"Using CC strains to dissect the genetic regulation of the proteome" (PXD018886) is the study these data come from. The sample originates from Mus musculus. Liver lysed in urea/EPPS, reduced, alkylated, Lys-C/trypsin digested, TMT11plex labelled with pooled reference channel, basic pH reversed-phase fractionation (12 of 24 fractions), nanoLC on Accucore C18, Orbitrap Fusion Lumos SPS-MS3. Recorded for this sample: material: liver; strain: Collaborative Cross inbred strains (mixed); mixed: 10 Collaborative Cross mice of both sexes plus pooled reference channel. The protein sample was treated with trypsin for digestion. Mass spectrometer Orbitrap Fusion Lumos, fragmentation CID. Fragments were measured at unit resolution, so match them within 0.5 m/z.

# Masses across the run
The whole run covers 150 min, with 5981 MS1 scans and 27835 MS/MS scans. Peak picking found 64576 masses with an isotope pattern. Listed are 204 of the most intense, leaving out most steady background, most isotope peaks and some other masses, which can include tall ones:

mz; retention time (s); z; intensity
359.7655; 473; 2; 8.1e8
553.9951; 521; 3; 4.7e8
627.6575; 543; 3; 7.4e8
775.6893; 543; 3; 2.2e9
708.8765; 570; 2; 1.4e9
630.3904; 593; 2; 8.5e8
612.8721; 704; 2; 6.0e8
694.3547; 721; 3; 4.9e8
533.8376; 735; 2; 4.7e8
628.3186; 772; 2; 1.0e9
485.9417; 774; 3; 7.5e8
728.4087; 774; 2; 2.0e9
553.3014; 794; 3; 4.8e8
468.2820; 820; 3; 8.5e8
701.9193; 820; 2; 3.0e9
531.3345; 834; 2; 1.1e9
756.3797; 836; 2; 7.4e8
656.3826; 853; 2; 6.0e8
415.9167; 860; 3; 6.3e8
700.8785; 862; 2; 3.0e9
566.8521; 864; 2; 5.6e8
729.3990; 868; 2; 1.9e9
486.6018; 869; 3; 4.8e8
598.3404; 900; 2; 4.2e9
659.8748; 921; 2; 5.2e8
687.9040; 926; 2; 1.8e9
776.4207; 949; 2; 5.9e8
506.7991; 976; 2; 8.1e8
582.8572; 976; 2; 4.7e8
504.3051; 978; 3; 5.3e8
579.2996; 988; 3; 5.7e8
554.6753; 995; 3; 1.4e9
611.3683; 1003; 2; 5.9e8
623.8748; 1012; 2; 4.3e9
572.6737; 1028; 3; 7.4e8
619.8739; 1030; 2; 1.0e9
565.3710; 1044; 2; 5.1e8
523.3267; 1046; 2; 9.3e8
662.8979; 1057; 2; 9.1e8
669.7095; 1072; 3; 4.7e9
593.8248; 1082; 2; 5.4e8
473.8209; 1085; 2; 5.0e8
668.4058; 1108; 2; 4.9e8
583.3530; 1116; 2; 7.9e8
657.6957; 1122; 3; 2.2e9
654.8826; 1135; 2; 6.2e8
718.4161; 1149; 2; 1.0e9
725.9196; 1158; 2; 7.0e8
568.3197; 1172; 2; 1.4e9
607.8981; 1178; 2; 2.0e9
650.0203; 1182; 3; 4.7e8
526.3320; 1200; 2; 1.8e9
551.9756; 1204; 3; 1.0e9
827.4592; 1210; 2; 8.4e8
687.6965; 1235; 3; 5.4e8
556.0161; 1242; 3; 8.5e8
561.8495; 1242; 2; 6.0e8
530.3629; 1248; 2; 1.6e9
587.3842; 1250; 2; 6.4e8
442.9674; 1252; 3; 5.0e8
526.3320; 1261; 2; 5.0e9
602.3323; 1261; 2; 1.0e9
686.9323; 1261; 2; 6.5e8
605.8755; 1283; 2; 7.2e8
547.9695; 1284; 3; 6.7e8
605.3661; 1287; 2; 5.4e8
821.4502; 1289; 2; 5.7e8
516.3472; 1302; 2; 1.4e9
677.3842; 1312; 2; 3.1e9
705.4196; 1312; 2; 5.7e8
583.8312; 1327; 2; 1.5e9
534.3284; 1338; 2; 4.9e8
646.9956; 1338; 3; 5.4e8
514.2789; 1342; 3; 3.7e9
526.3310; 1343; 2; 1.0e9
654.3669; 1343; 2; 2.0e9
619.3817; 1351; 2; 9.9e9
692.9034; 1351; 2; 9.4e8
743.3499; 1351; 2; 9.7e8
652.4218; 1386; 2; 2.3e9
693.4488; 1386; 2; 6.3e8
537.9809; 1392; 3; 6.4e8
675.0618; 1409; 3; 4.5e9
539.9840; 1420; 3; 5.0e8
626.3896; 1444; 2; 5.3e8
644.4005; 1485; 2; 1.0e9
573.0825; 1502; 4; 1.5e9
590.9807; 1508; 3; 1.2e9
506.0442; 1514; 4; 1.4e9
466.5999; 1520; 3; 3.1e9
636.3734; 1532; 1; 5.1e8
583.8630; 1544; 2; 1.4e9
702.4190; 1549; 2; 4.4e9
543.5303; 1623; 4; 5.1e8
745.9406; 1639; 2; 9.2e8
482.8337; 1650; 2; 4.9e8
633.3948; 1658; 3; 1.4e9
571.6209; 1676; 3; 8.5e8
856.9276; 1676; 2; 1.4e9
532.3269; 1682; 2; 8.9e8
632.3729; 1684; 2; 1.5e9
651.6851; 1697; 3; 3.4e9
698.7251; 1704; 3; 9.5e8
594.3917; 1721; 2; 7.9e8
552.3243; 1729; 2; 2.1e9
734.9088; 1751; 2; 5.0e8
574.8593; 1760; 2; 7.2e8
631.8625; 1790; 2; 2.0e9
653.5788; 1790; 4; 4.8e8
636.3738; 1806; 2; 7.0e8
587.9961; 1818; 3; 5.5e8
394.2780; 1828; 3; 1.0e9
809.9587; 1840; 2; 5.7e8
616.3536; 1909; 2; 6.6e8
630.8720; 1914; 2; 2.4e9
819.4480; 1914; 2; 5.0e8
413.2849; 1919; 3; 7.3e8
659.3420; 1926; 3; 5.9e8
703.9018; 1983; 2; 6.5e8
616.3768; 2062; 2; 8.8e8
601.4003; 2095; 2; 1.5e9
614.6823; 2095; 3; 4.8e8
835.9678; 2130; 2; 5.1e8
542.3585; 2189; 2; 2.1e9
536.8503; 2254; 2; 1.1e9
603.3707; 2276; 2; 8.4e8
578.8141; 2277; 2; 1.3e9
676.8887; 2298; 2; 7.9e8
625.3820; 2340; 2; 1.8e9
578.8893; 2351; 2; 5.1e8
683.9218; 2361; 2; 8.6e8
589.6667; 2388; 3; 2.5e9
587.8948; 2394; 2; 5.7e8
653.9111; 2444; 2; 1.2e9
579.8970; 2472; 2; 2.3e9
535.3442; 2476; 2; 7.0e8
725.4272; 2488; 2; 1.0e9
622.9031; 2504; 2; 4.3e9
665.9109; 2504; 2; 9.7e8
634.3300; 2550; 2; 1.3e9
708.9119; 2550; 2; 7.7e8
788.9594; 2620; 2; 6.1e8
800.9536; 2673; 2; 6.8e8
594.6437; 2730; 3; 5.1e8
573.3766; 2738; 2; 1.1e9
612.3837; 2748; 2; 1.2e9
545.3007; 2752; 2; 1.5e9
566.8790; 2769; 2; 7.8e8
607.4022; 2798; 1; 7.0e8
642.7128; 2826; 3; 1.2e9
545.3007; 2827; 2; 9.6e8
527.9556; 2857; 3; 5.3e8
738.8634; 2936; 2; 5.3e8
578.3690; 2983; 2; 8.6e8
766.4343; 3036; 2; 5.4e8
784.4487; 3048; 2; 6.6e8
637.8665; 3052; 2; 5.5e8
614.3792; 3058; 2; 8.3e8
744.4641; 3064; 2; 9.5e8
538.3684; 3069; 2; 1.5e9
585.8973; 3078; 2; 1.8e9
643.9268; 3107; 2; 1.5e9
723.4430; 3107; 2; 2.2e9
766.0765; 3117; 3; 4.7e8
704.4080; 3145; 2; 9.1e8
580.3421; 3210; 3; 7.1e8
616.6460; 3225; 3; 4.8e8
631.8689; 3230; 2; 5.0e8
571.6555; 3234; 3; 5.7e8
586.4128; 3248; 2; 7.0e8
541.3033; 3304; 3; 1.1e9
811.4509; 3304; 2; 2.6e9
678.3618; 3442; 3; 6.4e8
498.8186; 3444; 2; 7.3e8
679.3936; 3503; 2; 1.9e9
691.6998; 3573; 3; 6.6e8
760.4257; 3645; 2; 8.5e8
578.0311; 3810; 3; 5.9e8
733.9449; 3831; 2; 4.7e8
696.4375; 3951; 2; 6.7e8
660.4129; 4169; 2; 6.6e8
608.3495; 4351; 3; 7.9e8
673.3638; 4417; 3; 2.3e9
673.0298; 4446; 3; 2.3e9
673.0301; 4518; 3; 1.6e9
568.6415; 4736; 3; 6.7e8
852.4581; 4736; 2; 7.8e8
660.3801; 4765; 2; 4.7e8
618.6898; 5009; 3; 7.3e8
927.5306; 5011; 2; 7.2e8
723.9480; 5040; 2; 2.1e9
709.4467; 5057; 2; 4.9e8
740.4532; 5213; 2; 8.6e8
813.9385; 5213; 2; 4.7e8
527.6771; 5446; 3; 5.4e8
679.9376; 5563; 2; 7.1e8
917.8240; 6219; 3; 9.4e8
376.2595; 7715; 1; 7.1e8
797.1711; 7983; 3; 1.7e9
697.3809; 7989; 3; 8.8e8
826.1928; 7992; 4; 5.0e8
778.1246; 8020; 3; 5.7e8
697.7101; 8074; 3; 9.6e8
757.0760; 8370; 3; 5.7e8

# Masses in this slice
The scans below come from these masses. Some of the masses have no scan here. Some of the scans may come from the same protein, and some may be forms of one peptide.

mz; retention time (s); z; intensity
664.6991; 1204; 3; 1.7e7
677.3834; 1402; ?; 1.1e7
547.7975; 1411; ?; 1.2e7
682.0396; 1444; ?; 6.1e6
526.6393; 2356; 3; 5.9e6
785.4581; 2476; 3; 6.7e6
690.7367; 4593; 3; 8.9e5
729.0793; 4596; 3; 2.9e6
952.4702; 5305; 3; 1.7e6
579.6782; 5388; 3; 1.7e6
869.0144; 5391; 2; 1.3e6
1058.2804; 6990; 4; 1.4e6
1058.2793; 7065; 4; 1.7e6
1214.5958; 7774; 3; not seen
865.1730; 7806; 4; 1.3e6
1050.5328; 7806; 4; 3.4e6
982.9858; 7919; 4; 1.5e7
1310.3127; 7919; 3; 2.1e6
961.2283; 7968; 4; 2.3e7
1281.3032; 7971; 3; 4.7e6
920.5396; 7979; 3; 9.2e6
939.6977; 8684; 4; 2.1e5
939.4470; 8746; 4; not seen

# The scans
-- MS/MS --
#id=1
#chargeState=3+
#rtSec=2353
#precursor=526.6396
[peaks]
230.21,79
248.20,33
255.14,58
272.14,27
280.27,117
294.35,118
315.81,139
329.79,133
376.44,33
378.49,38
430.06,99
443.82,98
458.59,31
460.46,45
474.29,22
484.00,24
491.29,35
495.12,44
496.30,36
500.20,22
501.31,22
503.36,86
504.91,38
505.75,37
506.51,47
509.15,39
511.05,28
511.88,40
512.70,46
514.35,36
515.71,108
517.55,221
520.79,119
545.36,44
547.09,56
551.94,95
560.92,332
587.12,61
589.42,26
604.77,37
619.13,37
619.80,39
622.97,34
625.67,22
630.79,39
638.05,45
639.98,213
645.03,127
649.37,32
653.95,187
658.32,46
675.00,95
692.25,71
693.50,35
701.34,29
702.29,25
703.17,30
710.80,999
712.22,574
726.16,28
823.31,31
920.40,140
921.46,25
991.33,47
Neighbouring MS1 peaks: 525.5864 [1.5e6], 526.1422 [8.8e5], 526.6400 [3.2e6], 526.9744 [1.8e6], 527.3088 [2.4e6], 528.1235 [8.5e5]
Rank 1: [+229.1629]-K[+229.1629]APMFSWPR
Match confidence: 99%
Protein: Carbamoyl-phosphate synthase [ammonia], mitochondrial (Cps1, Q8C196)
What each peak is: y2 = 272.14, b1^2 = 294.35, b2^2 = 329.79, b4^2 = 443.82, b5^2 = 517.55, p-18^3 = 520.79, b6-18^2 = 551.94, b6^2 = 560.92, b7-18^2 = 645.03, b7^2 = 653.95, b2 = 658.32, y5 = 692.25, y6 = 823.31, y7 = 920.40, y7 isotope = 921.46, y8 = 991.33

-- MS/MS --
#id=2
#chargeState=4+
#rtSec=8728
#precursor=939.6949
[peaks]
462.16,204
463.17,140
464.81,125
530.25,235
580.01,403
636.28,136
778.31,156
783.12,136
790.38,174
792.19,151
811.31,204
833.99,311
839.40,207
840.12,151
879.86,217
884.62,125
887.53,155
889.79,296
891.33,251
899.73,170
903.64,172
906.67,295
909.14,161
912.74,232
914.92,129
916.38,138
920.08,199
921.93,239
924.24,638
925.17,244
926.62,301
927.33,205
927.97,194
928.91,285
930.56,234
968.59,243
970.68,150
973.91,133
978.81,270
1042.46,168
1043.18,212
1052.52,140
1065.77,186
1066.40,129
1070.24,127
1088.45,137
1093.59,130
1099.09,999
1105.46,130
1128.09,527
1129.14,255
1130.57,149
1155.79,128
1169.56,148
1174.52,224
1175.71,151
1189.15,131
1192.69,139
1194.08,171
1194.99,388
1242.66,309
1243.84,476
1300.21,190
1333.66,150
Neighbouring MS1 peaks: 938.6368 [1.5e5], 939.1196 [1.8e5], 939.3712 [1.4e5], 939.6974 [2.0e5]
Rank 1: [+229.1629]-FDEHGIMVLGC[+57.0215]GPYHIGSSVEFDWC[+57.0215]AVSSIR picked at isotope +1
Match confidence: 99%
Protein: Carbamoyl-phosphate synthase [ammonia], mitochondrial (Cps1, Q8C196)
What each peak is: y4 = 462.16, b6^2 = 464.81, b7^2 = 530.25, b8^2 = 580.01, b14^2 = 903.64, b23^3 = 926.62, y9 = 1093.59, y19^2 = 1105.46, y22^2 = 1242.66

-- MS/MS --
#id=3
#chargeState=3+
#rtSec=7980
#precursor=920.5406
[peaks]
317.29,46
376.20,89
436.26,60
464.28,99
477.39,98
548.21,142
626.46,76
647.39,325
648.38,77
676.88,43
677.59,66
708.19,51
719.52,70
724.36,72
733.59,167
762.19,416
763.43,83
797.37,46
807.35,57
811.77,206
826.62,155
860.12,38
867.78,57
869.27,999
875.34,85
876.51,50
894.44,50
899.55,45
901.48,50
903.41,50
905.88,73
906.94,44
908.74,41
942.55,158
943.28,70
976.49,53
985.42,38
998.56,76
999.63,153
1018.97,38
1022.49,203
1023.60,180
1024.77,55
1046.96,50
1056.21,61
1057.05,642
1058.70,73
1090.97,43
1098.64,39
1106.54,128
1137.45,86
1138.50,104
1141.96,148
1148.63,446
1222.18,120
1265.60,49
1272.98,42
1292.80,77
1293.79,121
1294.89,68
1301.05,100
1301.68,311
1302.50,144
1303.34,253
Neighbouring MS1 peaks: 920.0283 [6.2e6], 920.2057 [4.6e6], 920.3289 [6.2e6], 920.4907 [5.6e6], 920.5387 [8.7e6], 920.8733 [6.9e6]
Rank 1: [+229.1629]-SFPFVSK[+229.1629]TLGVDFIDVATK[+229.1629] picked at isotope +1
Match confidence: 99%
Protein: Carbamoyl-phosphate synthase [ammonia], mitochondrial (Cps1, Q8C196)
What each peak is: b1 = 317.29, y1 = 376.20, a2 = 436.26, b2 = 464.28, y2 = 477.39, y3 = 548.21, b7^2 = 626.46, y4 = 647.39, y4 isotope = 648.38, b8^2 = 676.88, b4 = 708.19, b9^2 or y16^3 = 733.59, b10^2 or y5 = 762.19, b5 = 807.35, b11^2 = 811.77, b12^2 = 869.27, y6 = 875.34, b6 = 894.44, b13^2 = 942.55, y14^2 = 976.49, y7 = 1022.49, b15^2 = 1057.05, b16^2 = 1106.54, y8 = 1137.45, b17^2 = 1141.96, y17^2 = 1148.63, y18^2 = 1222.18, y10 = 1293.79, y10 isotope = 1294.89

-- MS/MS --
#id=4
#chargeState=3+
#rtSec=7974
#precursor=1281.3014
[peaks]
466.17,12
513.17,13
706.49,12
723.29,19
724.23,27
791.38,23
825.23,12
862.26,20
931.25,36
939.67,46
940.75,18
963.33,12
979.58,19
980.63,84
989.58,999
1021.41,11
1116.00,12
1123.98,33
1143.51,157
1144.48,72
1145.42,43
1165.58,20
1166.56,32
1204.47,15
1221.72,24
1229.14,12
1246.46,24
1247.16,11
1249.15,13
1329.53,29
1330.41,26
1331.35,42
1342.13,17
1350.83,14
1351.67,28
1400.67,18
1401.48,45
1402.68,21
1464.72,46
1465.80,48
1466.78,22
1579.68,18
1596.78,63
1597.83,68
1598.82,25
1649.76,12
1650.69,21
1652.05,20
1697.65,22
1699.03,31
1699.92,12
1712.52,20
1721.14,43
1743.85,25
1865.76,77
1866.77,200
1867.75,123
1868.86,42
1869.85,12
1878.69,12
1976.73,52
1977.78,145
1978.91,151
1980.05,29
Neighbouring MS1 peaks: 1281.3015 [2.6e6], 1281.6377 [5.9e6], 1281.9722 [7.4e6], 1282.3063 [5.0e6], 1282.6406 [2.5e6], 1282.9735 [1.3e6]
Rank 1: [+229.1629]-LFATEATSDWLNANNVPATPVAWPSQEGQNPSLS
Match confidence: 90%
Protein: Carbamoyl-phosphate synthase [ammonia], mitochondrial (Cps1, Q8C196)
What each peak is: b5 = 791.38, y11 = 1143.51, y11 isotope = 1144.48, b9 = 1165.58, b21^2 = 1221.72, y12 = 1329.53, y12 isotope = 1330.41, b10 = 1351.67, b11 = 1464.72, b11 isotope = 1465.80, y15 = 1596.78, y15 isotope = 1597.83, b13 = 1649.76, y16 = 1697.65, y18 = 1865.76

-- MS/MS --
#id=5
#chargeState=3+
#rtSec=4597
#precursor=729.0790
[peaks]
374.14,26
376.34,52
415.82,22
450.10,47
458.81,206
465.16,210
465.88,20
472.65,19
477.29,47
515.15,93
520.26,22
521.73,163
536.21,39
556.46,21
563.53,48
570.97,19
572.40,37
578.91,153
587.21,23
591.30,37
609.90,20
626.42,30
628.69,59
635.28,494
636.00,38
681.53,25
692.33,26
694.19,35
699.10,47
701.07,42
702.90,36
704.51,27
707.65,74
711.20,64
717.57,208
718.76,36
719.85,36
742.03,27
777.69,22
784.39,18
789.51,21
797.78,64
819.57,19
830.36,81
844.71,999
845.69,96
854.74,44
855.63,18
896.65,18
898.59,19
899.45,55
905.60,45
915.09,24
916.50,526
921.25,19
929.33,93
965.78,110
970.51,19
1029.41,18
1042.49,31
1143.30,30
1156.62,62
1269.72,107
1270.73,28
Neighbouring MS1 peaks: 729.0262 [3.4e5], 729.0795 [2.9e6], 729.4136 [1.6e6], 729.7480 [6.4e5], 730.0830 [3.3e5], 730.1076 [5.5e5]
Rank 1: [+229.1629]-DGSIDLVINLPNNNTK[+229.1629]
Match confidence: 99%
Protein: Carbamoyl-phosphate synthase [ammonia], mitochondrial (Cps1, Q8C196)
What each peak is: a2 = 374.14, y1 = 376.34, y6^2 = 458.81, b7^2 = 465.16, y2 = 477.29, y7^2 = 515.15, b8^2 = 521.73, y8^2 = 572.40, b9^2 = 578.91, y3 = 591.30, b10^2 = 635.28, b6 = 830.36, y6-17 = 899.45, b15^2 = 905.60, y6 = 916.50, b8 = 1042.49, b9 = 1156.62, b10 = 1269.72, b10 isotope = 1270.73

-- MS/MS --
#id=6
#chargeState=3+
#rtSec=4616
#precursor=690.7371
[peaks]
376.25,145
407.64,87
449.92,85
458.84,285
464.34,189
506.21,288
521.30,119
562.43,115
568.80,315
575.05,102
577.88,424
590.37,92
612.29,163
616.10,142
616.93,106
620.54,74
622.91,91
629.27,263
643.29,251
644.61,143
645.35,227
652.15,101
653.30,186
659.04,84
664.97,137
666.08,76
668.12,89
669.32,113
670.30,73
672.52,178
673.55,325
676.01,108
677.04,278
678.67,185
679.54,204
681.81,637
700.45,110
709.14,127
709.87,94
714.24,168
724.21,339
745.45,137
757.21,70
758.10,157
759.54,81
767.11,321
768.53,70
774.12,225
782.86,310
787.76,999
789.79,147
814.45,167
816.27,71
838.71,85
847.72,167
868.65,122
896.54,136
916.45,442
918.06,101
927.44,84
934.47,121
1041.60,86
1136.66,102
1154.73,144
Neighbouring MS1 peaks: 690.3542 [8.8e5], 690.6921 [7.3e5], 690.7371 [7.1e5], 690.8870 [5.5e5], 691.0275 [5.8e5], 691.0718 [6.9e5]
Relative to scan 5, the neutral mass is about 115.03 Da lighter. Shared peaks include that scan's y1 and y6. Shifted by that mass, divided by the ion's charge: scan 5's b8 to 927.44 (b7 here), b8^2 to 464.34 (b7^2 here), b9 to 1041.60 (b8 here), b9^2 to 521.30 (b8^2 here), b10 to 1154.73 (b9 here).
Rank 1: [+229.1629]-GSIDLVINLPNNNTK[+229.1629]
Match confidence: 85%
Protein: Carbamoyl-phosphate synthase [ammonia], mitochondrial (Cps1, Q8C196)
What each peak is: y1 = 376.25, b7^2 = 464.34, b8^2 = 521.30, b9-18^2 = 568.80, b9^2 = 577.88, y10^2 = 678.67, b6 = 814.45, y6 = 916.45, b7 = 927.44, b8 = 1041.60, b9 = 1154.73

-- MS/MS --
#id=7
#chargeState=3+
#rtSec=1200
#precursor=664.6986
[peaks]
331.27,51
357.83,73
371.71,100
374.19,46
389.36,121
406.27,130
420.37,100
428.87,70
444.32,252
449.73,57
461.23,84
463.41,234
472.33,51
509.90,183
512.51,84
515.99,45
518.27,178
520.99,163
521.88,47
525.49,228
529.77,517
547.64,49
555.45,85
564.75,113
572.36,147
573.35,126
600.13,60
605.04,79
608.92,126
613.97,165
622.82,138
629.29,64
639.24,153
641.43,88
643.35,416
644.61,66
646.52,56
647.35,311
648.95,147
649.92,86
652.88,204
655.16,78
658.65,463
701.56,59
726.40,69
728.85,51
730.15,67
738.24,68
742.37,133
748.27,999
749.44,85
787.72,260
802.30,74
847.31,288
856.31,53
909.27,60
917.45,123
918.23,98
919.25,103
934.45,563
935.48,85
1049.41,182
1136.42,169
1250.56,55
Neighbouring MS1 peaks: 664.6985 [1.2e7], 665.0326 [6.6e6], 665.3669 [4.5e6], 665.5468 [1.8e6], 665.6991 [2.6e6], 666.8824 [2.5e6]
Rank 1: TLK[+229.1629]GLNSDSVTEETLR
Match confidence: 99%
Protein: Carbamoyl-phosphate synthase [ammonia], mitochondrial (Cps1, Q8C196)
What each peak is: b5^2 = 371.71, y3 = 389.36, b6^2 = 428.87, b7^2 = 472.33, y4 = 518.27, y9^2 = 525.49, b8^2 = 529.77, b3 = 572.36, b10-18^2 = 613.97, b10^2 = 622.82, y5 = 647.35, p-18^3 = 658.65, b12-18^2 = 728.85, b5 = 742.37, y6 = 748.27, y6 isotope = 749.44, b13^2 = 802.30, y7 = 847.31, b6 = 856.31, b15^2 = 909.27, y8 = 934.45, y8 isotope = 935.48, y9 = 1049.41, y10 = 1136.42, y11 = 1250.56

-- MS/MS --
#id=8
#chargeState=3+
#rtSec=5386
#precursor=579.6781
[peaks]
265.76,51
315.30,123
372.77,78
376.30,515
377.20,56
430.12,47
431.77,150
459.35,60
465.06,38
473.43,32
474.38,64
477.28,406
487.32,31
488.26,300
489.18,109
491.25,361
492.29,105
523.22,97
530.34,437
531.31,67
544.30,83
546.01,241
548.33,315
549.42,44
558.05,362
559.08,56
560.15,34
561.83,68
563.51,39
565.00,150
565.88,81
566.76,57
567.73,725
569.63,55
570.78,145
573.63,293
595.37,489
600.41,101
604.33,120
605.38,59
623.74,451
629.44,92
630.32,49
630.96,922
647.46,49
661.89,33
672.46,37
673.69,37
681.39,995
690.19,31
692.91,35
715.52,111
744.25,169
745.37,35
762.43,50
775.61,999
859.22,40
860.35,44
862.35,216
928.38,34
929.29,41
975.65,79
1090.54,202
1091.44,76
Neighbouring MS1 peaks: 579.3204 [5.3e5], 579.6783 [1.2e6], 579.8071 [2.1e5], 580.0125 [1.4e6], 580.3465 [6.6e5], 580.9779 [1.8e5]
Rank 1: [+229.1629]-TLGVDFIDVATK[+229.1629]
Match confidence: 99%
Protein: Carbamoyl-phosphate synthase [ammonia], mitochondrial (Cps1, Q8C196)
What each peak is: y1 = 376.30, y1 isotope = 377.20, b6^2 = 431.77, y2-18 = 459.35, y2 = 477.28, b7^2 = 488.26, y3-18 = 530.34, b8^2 = 546.01, y3 = 548.33, y3 isotope = 549.42, p-18^3 = 573.63, b9^2 = 595.37, b4 = 600.41, y4-18 = 629.44, y4-18 isotope = 630.32, b10^2 = 630.96, b11-18^2 = 672.46, b11^2 = 681.39, b5 = 715.52, y5 = 762.43, b6 = 862.35, b7 = 975.65, b8 = 1090.54, b8 isotope = 1091.44

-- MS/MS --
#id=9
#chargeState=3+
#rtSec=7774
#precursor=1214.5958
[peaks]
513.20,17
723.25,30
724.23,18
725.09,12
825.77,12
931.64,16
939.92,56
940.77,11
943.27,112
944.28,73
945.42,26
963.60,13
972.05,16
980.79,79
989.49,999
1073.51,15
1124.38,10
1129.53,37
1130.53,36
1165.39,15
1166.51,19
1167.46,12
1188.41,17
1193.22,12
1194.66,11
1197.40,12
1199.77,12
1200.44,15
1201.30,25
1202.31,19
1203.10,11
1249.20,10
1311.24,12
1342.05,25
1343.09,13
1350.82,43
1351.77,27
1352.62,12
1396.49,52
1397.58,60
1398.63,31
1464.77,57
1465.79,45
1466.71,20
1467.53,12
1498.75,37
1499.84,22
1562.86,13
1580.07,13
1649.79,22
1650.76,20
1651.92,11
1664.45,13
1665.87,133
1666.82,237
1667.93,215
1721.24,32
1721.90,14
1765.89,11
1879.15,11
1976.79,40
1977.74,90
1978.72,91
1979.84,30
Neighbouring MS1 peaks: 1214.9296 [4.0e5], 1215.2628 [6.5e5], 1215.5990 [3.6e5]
Compared with scan 4, this peptide measures about 200.12 Da lighter. Shared peaks include that scan's b11 and b13. Shifted by that mass: scan 4's y11 to 943.27 (y9 here), y12 to 1129.53 (y10 here), y15 to 1396.49 (y13 here), y18 to 1665.87 (y16 here).
Rank 1: [+229.1629]-LFATEATSDWLNANNVPATPVAWPSQEGQNPS
Match confidence: 90%
Protein: Carbamoyl-phosphate synthase [ammonia], mitochondrial (Cps1, Q8C196)
What each peak is: y9 = 943.27, y9 isotope = 944.28, b16^2 = 989.49, y10 = 1129.53, y13 = 1396.49, b11 = 1464.77, b11 isotope = 1465.79, b13 = 1649.79, b13 isotope = 1650.76, y16 = 1665.87, b16 = 1976.79

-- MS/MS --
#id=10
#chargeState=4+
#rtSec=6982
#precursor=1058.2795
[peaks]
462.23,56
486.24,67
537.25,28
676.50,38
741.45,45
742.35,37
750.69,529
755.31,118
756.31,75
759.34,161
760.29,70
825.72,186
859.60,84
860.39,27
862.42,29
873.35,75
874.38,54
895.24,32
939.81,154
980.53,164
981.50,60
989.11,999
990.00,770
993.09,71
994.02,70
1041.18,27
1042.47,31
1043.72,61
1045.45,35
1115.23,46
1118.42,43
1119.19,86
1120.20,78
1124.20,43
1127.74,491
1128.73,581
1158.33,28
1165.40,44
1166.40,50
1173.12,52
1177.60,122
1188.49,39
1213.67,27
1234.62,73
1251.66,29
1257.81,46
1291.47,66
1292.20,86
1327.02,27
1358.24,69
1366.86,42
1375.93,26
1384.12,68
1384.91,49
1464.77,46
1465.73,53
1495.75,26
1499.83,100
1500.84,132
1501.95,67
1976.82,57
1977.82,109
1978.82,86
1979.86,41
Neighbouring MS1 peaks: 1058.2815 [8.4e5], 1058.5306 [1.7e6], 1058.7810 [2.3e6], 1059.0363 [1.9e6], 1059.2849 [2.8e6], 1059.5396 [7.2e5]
Rank 1: [+229.1629]-LFATEATSDWLNANNVPATPVAW[+31.9898]PSQEGQNPSLSSIR
Match confidence: 40%
Protein: Carbamoyl-phosphate synthase [ammonia], mitochondrial (Cps1, Q8C196), if the peptide is right
What each peak is: y14^2 = 750.69, y7 = 759.34, y7 isotope = 760.29, b13^2 = 825.72, y15^2 = 859.60, b6 = 862.42, y8 = 873.35, b15^2 = 939.81, b16^2 = 989.11, y18^2 = 993.09, y19^2 = 1043.72, y21^2 = 1127.74, b9 = 1165.40, b11 = 1464.77, y14 = 1499.83, b16 = 1976.82

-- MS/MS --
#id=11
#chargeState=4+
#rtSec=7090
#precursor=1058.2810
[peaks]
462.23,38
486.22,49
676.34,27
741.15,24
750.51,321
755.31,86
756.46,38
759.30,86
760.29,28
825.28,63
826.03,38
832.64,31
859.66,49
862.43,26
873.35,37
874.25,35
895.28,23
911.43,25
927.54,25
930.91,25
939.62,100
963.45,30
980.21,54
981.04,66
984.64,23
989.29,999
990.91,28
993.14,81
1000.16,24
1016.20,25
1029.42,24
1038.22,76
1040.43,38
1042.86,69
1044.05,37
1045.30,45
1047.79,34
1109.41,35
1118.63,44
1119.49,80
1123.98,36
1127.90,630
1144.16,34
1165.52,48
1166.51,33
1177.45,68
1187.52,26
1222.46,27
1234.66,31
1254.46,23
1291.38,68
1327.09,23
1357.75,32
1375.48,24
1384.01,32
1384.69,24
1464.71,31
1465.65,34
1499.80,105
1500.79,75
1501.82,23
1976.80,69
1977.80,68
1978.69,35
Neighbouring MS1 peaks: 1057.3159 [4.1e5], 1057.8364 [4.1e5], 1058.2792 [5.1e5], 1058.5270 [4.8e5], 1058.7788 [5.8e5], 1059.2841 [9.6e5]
Rank 1: [+229.1629]-LFATEATSDWLNANNVPATPVAW[+31.9898]PSQEGQNPSLSSIR
Match confidence: 40%
Protein: Carbamoyl-phosphate synthase [ammonia], mitochondrial (Cps1, Q8C196), if the peptide is right
What each peak is: y14^2 = 750.51, y7 = 759.30, y7 isotope = 760.29, b6 = 862.43, y8 = 873.35, b15^2 = 939.62, b7 = 963.45, b16^2 = 989.29, y18^2 = 993.14, y10-18 = 1040.43, y21-17^2 = 1119.49, y21^2 = 1127.90, b9 = 1165.52, b9 isotope = 1166.51, y11 = 1187.52, y24^2 = 1291.38, y13-18 = 1384.69, b11 = 1464.71, b11 isotope = 1465.65, y14 = 1499.80, y14 isotope = 1500.79, b16 = 1976.80, b16 isotope = 1977.80

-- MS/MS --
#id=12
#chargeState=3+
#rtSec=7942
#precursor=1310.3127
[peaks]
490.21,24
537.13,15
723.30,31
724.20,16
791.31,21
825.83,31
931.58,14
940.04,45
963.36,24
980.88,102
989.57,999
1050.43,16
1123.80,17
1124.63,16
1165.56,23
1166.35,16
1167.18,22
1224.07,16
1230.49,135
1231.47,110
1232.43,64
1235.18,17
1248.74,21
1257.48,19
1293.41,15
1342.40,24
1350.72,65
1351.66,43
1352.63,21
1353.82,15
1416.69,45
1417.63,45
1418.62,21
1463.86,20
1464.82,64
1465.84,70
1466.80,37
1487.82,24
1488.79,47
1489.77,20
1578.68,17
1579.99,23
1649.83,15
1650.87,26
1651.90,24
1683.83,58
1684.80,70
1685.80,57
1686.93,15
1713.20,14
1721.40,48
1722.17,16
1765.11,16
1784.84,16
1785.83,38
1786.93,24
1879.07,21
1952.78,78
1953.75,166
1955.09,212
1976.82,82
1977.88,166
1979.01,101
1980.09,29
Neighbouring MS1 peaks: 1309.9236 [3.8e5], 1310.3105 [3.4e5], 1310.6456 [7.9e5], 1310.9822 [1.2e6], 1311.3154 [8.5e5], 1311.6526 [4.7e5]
Compared with scan 4, this peptide measures about 87.03 Da heavier. The peaks in common include that scan's b5, b9, b11 and b13. Moved by the same mass: that scan's y11 to 1230.49 (y12 here), y12 to 1416.69 (y13 here), y15 to 1683.83 (y16 here), y16 to 1784.84 (y17 here), y18 to 1952.78 (y19 here).
Rank 1: [+229.1629]-LFATEATSDWLNANNVPATPVAWPSQEGQNPSLSS
Match confidence: 90%
Protein: Carbamoyl-phosphate synthase [ammonia], mitochondrial (Cps1, Q8C196)
What each peak is: b5 = 791.31, b7 = 963.36, b9 = 1165.56, y23-18^2 = 1167.18, y12 = 1230.49, y12 isotope = 1231.47, y13 = 1416.69, y13 isotope = 1417.63, b11 = 1464.82, b11 isotope = 1465.84, y14 = 1487.82, b13 = 1649.83, y16 = 1683.83, y17 = 1784.84, y19 = 1952.78, b16 = 1976.82

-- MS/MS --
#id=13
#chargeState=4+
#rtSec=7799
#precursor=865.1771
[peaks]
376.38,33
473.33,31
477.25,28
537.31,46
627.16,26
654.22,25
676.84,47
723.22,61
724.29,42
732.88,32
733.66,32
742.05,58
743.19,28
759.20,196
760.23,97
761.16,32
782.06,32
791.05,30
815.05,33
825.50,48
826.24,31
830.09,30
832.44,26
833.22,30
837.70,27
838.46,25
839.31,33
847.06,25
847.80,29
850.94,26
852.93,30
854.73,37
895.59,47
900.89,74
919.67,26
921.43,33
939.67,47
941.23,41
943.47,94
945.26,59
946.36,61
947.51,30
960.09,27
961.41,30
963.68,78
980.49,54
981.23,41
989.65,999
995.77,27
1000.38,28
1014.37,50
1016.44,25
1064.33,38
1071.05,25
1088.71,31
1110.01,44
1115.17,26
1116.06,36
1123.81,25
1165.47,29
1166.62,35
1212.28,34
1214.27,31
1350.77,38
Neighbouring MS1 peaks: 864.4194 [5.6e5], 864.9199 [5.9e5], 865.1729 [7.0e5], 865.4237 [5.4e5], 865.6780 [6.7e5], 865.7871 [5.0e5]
Compared with scan 4, this peptide measures about 384.20 Da lighter. The peaks in common include that scan's b9. Shifted by that mass: that scan's y11 to 759.20 (y7 here), y12 to 945.26 (y8 here).
Rank 1: [+229.1629]-LFATEATSDWLNANNVPATPVAWPSQEGQN
Match confidence: 90%
Protein: Carbamoyl-phosphate synthase [ammonia], mitochondrial (Cps1, Q8C196)
What each peak is: y7 = 759.20, y7 isotope = 760.23, y8 = 945.26, y9 = 1016.44, b9 = 1165.47

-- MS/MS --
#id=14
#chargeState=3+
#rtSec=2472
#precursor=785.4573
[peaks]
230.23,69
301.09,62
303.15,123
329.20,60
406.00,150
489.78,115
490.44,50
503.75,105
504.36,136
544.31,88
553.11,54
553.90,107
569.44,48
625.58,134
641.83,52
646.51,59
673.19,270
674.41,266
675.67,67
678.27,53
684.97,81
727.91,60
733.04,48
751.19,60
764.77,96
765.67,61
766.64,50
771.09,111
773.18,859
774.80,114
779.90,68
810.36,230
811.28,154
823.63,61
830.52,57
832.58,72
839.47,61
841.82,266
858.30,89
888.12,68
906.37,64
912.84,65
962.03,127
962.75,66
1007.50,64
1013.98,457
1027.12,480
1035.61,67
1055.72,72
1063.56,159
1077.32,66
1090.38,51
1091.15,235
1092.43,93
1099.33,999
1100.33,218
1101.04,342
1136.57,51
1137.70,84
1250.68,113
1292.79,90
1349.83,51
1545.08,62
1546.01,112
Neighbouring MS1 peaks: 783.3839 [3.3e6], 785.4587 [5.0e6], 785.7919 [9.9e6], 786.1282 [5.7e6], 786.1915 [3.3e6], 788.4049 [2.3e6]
Rank 1: [+229.1629]-VSQEHPVVLTK[+229.1629]FVEGAR
Match confidence: 99%
Protein: Carbamoyl-phosphate synthase [ammonia], mitochondrial (Cps1, Q8C196)
What each peak is: a1 = 301.09, y3 = 303.15, b1 = 329.20, b5^2 = 406.00, b7^2 = 503.75, b3 = 544.31, y9^2 = 625.58, b4 = 673.19, y6 = 678.27, b14^3 = 684.97, y12^2 = 773.18, b5 = 810.36, b5 isotope = 811.28, y13-18^2 = 832.58, y13^2 = 841.82, b12^2 = 912.84, b13^2 = 962.03, y16^2 = 1013.98, y7 = 1035.61, y8 = 1136.57, y12 = 1545.08

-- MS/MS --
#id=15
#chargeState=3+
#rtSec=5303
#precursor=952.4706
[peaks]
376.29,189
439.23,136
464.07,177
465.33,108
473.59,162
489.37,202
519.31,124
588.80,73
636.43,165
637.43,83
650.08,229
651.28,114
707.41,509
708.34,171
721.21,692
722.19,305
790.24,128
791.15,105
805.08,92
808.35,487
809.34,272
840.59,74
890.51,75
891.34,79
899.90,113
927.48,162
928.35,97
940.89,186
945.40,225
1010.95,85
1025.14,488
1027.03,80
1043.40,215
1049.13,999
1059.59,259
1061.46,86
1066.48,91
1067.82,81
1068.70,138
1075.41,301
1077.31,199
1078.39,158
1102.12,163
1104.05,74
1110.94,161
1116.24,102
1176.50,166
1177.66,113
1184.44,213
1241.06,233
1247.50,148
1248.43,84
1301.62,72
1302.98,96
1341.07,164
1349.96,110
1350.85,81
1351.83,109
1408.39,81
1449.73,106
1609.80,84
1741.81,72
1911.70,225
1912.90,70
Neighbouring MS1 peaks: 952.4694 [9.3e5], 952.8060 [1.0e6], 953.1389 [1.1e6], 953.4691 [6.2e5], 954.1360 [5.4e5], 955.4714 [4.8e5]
Rank 1: [+229.1629]-C[+57.0215]EMAS[-18.0106]TGEVAC[+57.0215]FGEGIHTAFLK[+229.1629]
Match confidence: 75%
Could also be: [+229.1629]-C[+57.0215]EMAST[-18.0106]GEVAC[+57.0215]FGEGIHTAFLK[+229.1629] (confidence 15%)
Protein: Carbamoyl-phosphate synthase [ammonia], mitochondrial (Cps1, Q8C196)
What each peak is under the best match: y1 = 376.29, y2 = 489.37, b2 = 519.31, b9^2 = 588.80, y3 = 636.43, y3 isotope = 637.43, b3 = 650.08, y4 = 707.41, y4 isotope = 708.34, b4 = 721.21, b4 isotope = 722.19, b5 = 790.24, y12^2 = 805.08, y5 = 808.35, y5 isotope = 809.34, y13^2 = 840.59, b6 = 891.34, y6-18 = 927.48, y6-18 isotope = 928.35, y6 = 945.40, y18^2 = 1067.82, b18^2 = 1075.41, b8 = 1077.31, b8 isotope = 1078.39, y19^2 = 1104.05, b19^2 = 1110.94, b9 = 1176.50, b9 isotope = 1177.66, b20^2 = 1184.44, b21^2 = 1241.06, b10 = 1247.50, b10 isotope = 1248.43, y10 = 1301.62

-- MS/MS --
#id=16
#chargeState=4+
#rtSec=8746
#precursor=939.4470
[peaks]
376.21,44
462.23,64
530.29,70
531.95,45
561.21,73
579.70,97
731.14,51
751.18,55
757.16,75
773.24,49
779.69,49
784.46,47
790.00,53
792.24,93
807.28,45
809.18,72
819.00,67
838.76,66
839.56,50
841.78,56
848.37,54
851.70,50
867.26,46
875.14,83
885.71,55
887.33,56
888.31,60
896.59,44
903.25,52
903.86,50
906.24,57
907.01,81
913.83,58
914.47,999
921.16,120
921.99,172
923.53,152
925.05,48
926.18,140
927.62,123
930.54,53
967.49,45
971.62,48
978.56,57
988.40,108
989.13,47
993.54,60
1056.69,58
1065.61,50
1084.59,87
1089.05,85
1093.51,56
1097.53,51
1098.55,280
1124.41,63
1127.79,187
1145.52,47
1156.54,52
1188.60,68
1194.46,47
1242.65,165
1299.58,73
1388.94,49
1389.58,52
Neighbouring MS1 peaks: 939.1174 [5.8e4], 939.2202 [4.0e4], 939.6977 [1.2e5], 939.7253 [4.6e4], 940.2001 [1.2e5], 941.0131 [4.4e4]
Rank 1: [+229.1629]-FDEHGIMVLGC[+57.0215]GPYHIGSSVEFDWC[+57.0215]AVSSIR
Match confidence: 99%
Protein: Carbamoyl-phosphate synthase [ammonia], mitochondrial (Cps1, Q8C196)
What each peak is: y4 = 462.23, y5 = 561.21, b8^2 = 579.70, y7 = 792.24, y16^2 = 907.01, y8 = 978.56, b24^3 = 988.40, y9 = 1093.51, b27^3 = 1098.55, b28^3 = 1127.79, y22^2 = 1242.65

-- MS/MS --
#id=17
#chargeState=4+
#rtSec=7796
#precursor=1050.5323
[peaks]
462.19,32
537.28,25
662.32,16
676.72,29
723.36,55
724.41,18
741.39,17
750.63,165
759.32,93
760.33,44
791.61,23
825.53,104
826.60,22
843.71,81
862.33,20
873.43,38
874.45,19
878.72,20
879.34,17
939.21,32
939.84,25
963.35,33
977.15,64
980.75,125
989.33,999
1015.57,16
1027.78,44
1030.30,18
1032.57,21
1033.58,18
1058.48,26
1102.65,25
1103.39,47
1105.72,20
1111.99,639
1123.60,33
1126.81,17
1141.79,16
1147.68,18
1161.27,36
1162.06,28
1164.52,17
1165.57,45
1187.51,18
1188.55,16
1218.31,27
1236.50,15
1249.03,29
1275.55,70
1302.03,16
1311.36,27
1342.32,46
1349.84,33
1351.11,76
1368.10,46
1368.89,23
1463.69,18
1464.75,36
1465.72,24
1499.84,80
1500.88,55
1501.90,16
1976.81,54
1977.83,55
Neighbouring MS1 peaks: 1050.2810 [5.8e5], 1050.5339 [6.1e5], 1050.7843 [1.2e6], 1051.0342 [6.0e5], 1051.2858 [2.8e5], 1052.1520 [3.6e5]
Rank 1: [+229.1629]-LFATEATSDWLNANNVPATPVAWPSQEGQNPSLSSIR picked at isotope +1
Match confidence: 75%
Protein: Carbamoyl-phosphate synthase [ammonia], mitochondrial (Cps1, Q8C196), if the peptide is right
What each peak is: y14^2 = 750.63, y7 = 759.32, y7 isotope = 760.33, b5 = 791.61, b13^2 = 825.53, y15^2 = 843.71, b6 = 862.33, y8 = 873.43, y8 isotope = 874.45, b7 = 963.35, y18^2 = 977.15, b16^2 = 989.33, y19^2 = 1027.78, b8-18 = 1032.57, y10 = 1058.48, y21-18^2 = 1102.65, y21^2 = 1111.99, b19^2 = 1123.60, y22^2 = 1161.27, b9 = 1165.57, y23^2 = 1218.31, b11 = 1464.75, b11 isotope = 1465.72, y14 = 1499.84, y14 isotope = 1500.88, b16 = 1976.81, b16 isotope = 1977.83

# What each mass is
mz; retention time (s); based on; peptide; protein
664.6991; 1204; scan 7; TLK[+229.1629]GLNSDSVTEETLR; Cps1
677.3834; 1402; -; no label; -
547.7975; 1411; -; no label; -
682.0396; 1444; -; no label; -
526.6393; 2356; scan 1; [+229.1629]-K[+229.1629]APMFSWPR; Cps1
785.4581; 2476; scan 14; [+229.1629]-VSQEHPVVLTK[+229.1629]FVEGAR; Cps1
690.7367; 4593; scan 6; [+229.1629]-GSIDLVINLPNNNTK[+229.1629]; Cps1
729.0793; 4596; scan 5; [+229.1629]-DGSIDLVINLPNNNTK[+229.1629]; Cps1
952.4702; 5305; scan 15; [+229.1629]-C[+57.0215]EMAS[-18.0106]TGEVAC[+57.0215]FGEGIHTAFLK[+229.1629] (site uncertain); Cps1
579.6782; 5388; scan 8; [+229.1629]-TLGVDFIDVATK[+229.1629]; Cps1
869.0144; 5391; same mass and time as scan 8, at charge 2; [+229.1629]-TLGVDFIDVATK[+229.1629]; Cps1
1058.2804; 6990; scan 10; [+229.1629]-LFATEATSDWLNANNVPATPVAW[+31.9898]PSQEGQNPSLSSIR (only a guess); Cps1, if the peptide is right
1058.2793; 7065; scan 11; [+229.1629]-LFATEATSDWLNANNVPATPVAW[+31.9898]PSQEGQNPSLSSIR (only a guess); Cps1, if the peptide is right
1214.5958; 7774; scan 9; [+229.1629]-LFATEATSDWLNANNVPATPVAWPSQEGQNPS; Cps1
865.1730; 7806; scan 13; [+229.1629]-LFATEATSDWLNANNVPATPVAWPSQEGQN; Cps1
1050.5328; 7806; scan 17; [+229.1629]-LFATEATSDWLNANNVPATPVAWPSQEGQNPSLSSIR picked at isotope +1 (uncertain); Cps1, if the peptide is right
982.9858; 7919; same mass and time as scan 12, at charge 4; [+229.1629]-LFATEATSDWLNANNVPATPVAWPSQEGQNPSLSS; Cps1
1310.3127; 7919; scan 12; [+229.1629]-LFATEATSDWLNANNVPATPVAWPSQEGQNPSLSS; Cps1
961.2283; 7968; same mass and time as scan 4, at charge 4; [+229.1629]-LFATEATSDWLNANNVPATPVAWPSQEGQNPSLS; Cps1
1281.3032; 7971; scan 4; [+229.1629]-LFATEATSDWLNANNVPATPVAWPSQEGQNPSLS; Cps1
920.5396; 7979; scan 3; [+229.1629]-SFPFVSK[+229.1629]TLGVDFIDVATK[+229.1629] picked at isotope +1; Cps1
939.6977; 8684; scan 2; [+229.1629]-FDEHGIMVLGC[+57.0215]GPYHIGSSVEFDWC[+57.0215]AVSSIR picked at isotope +1; Cps1
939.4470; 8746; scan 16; [+229.1629]-FDEHGIMVLGC[+57.0215]GPYHIGSSVEFDWC[+57.0215]AVSSIR; Cps1

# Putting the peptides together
- Scans 1, 2, 3, 4, 5, 6, 7, 8, 9, 12, 13, 14, 15 and 16: 13 peptides of Carbamoyl-phosphate synthase [ammonia], mitochondrial (Cps1, Q8C196). These scans cover residues 890-905, 971-1001, 1158-1174, 1263-1281, 1309-1317, 1327-1348, 1388-1422 and 1429-1444 of its 1500 residues. Scans 10, 11 and 17 may belong here too.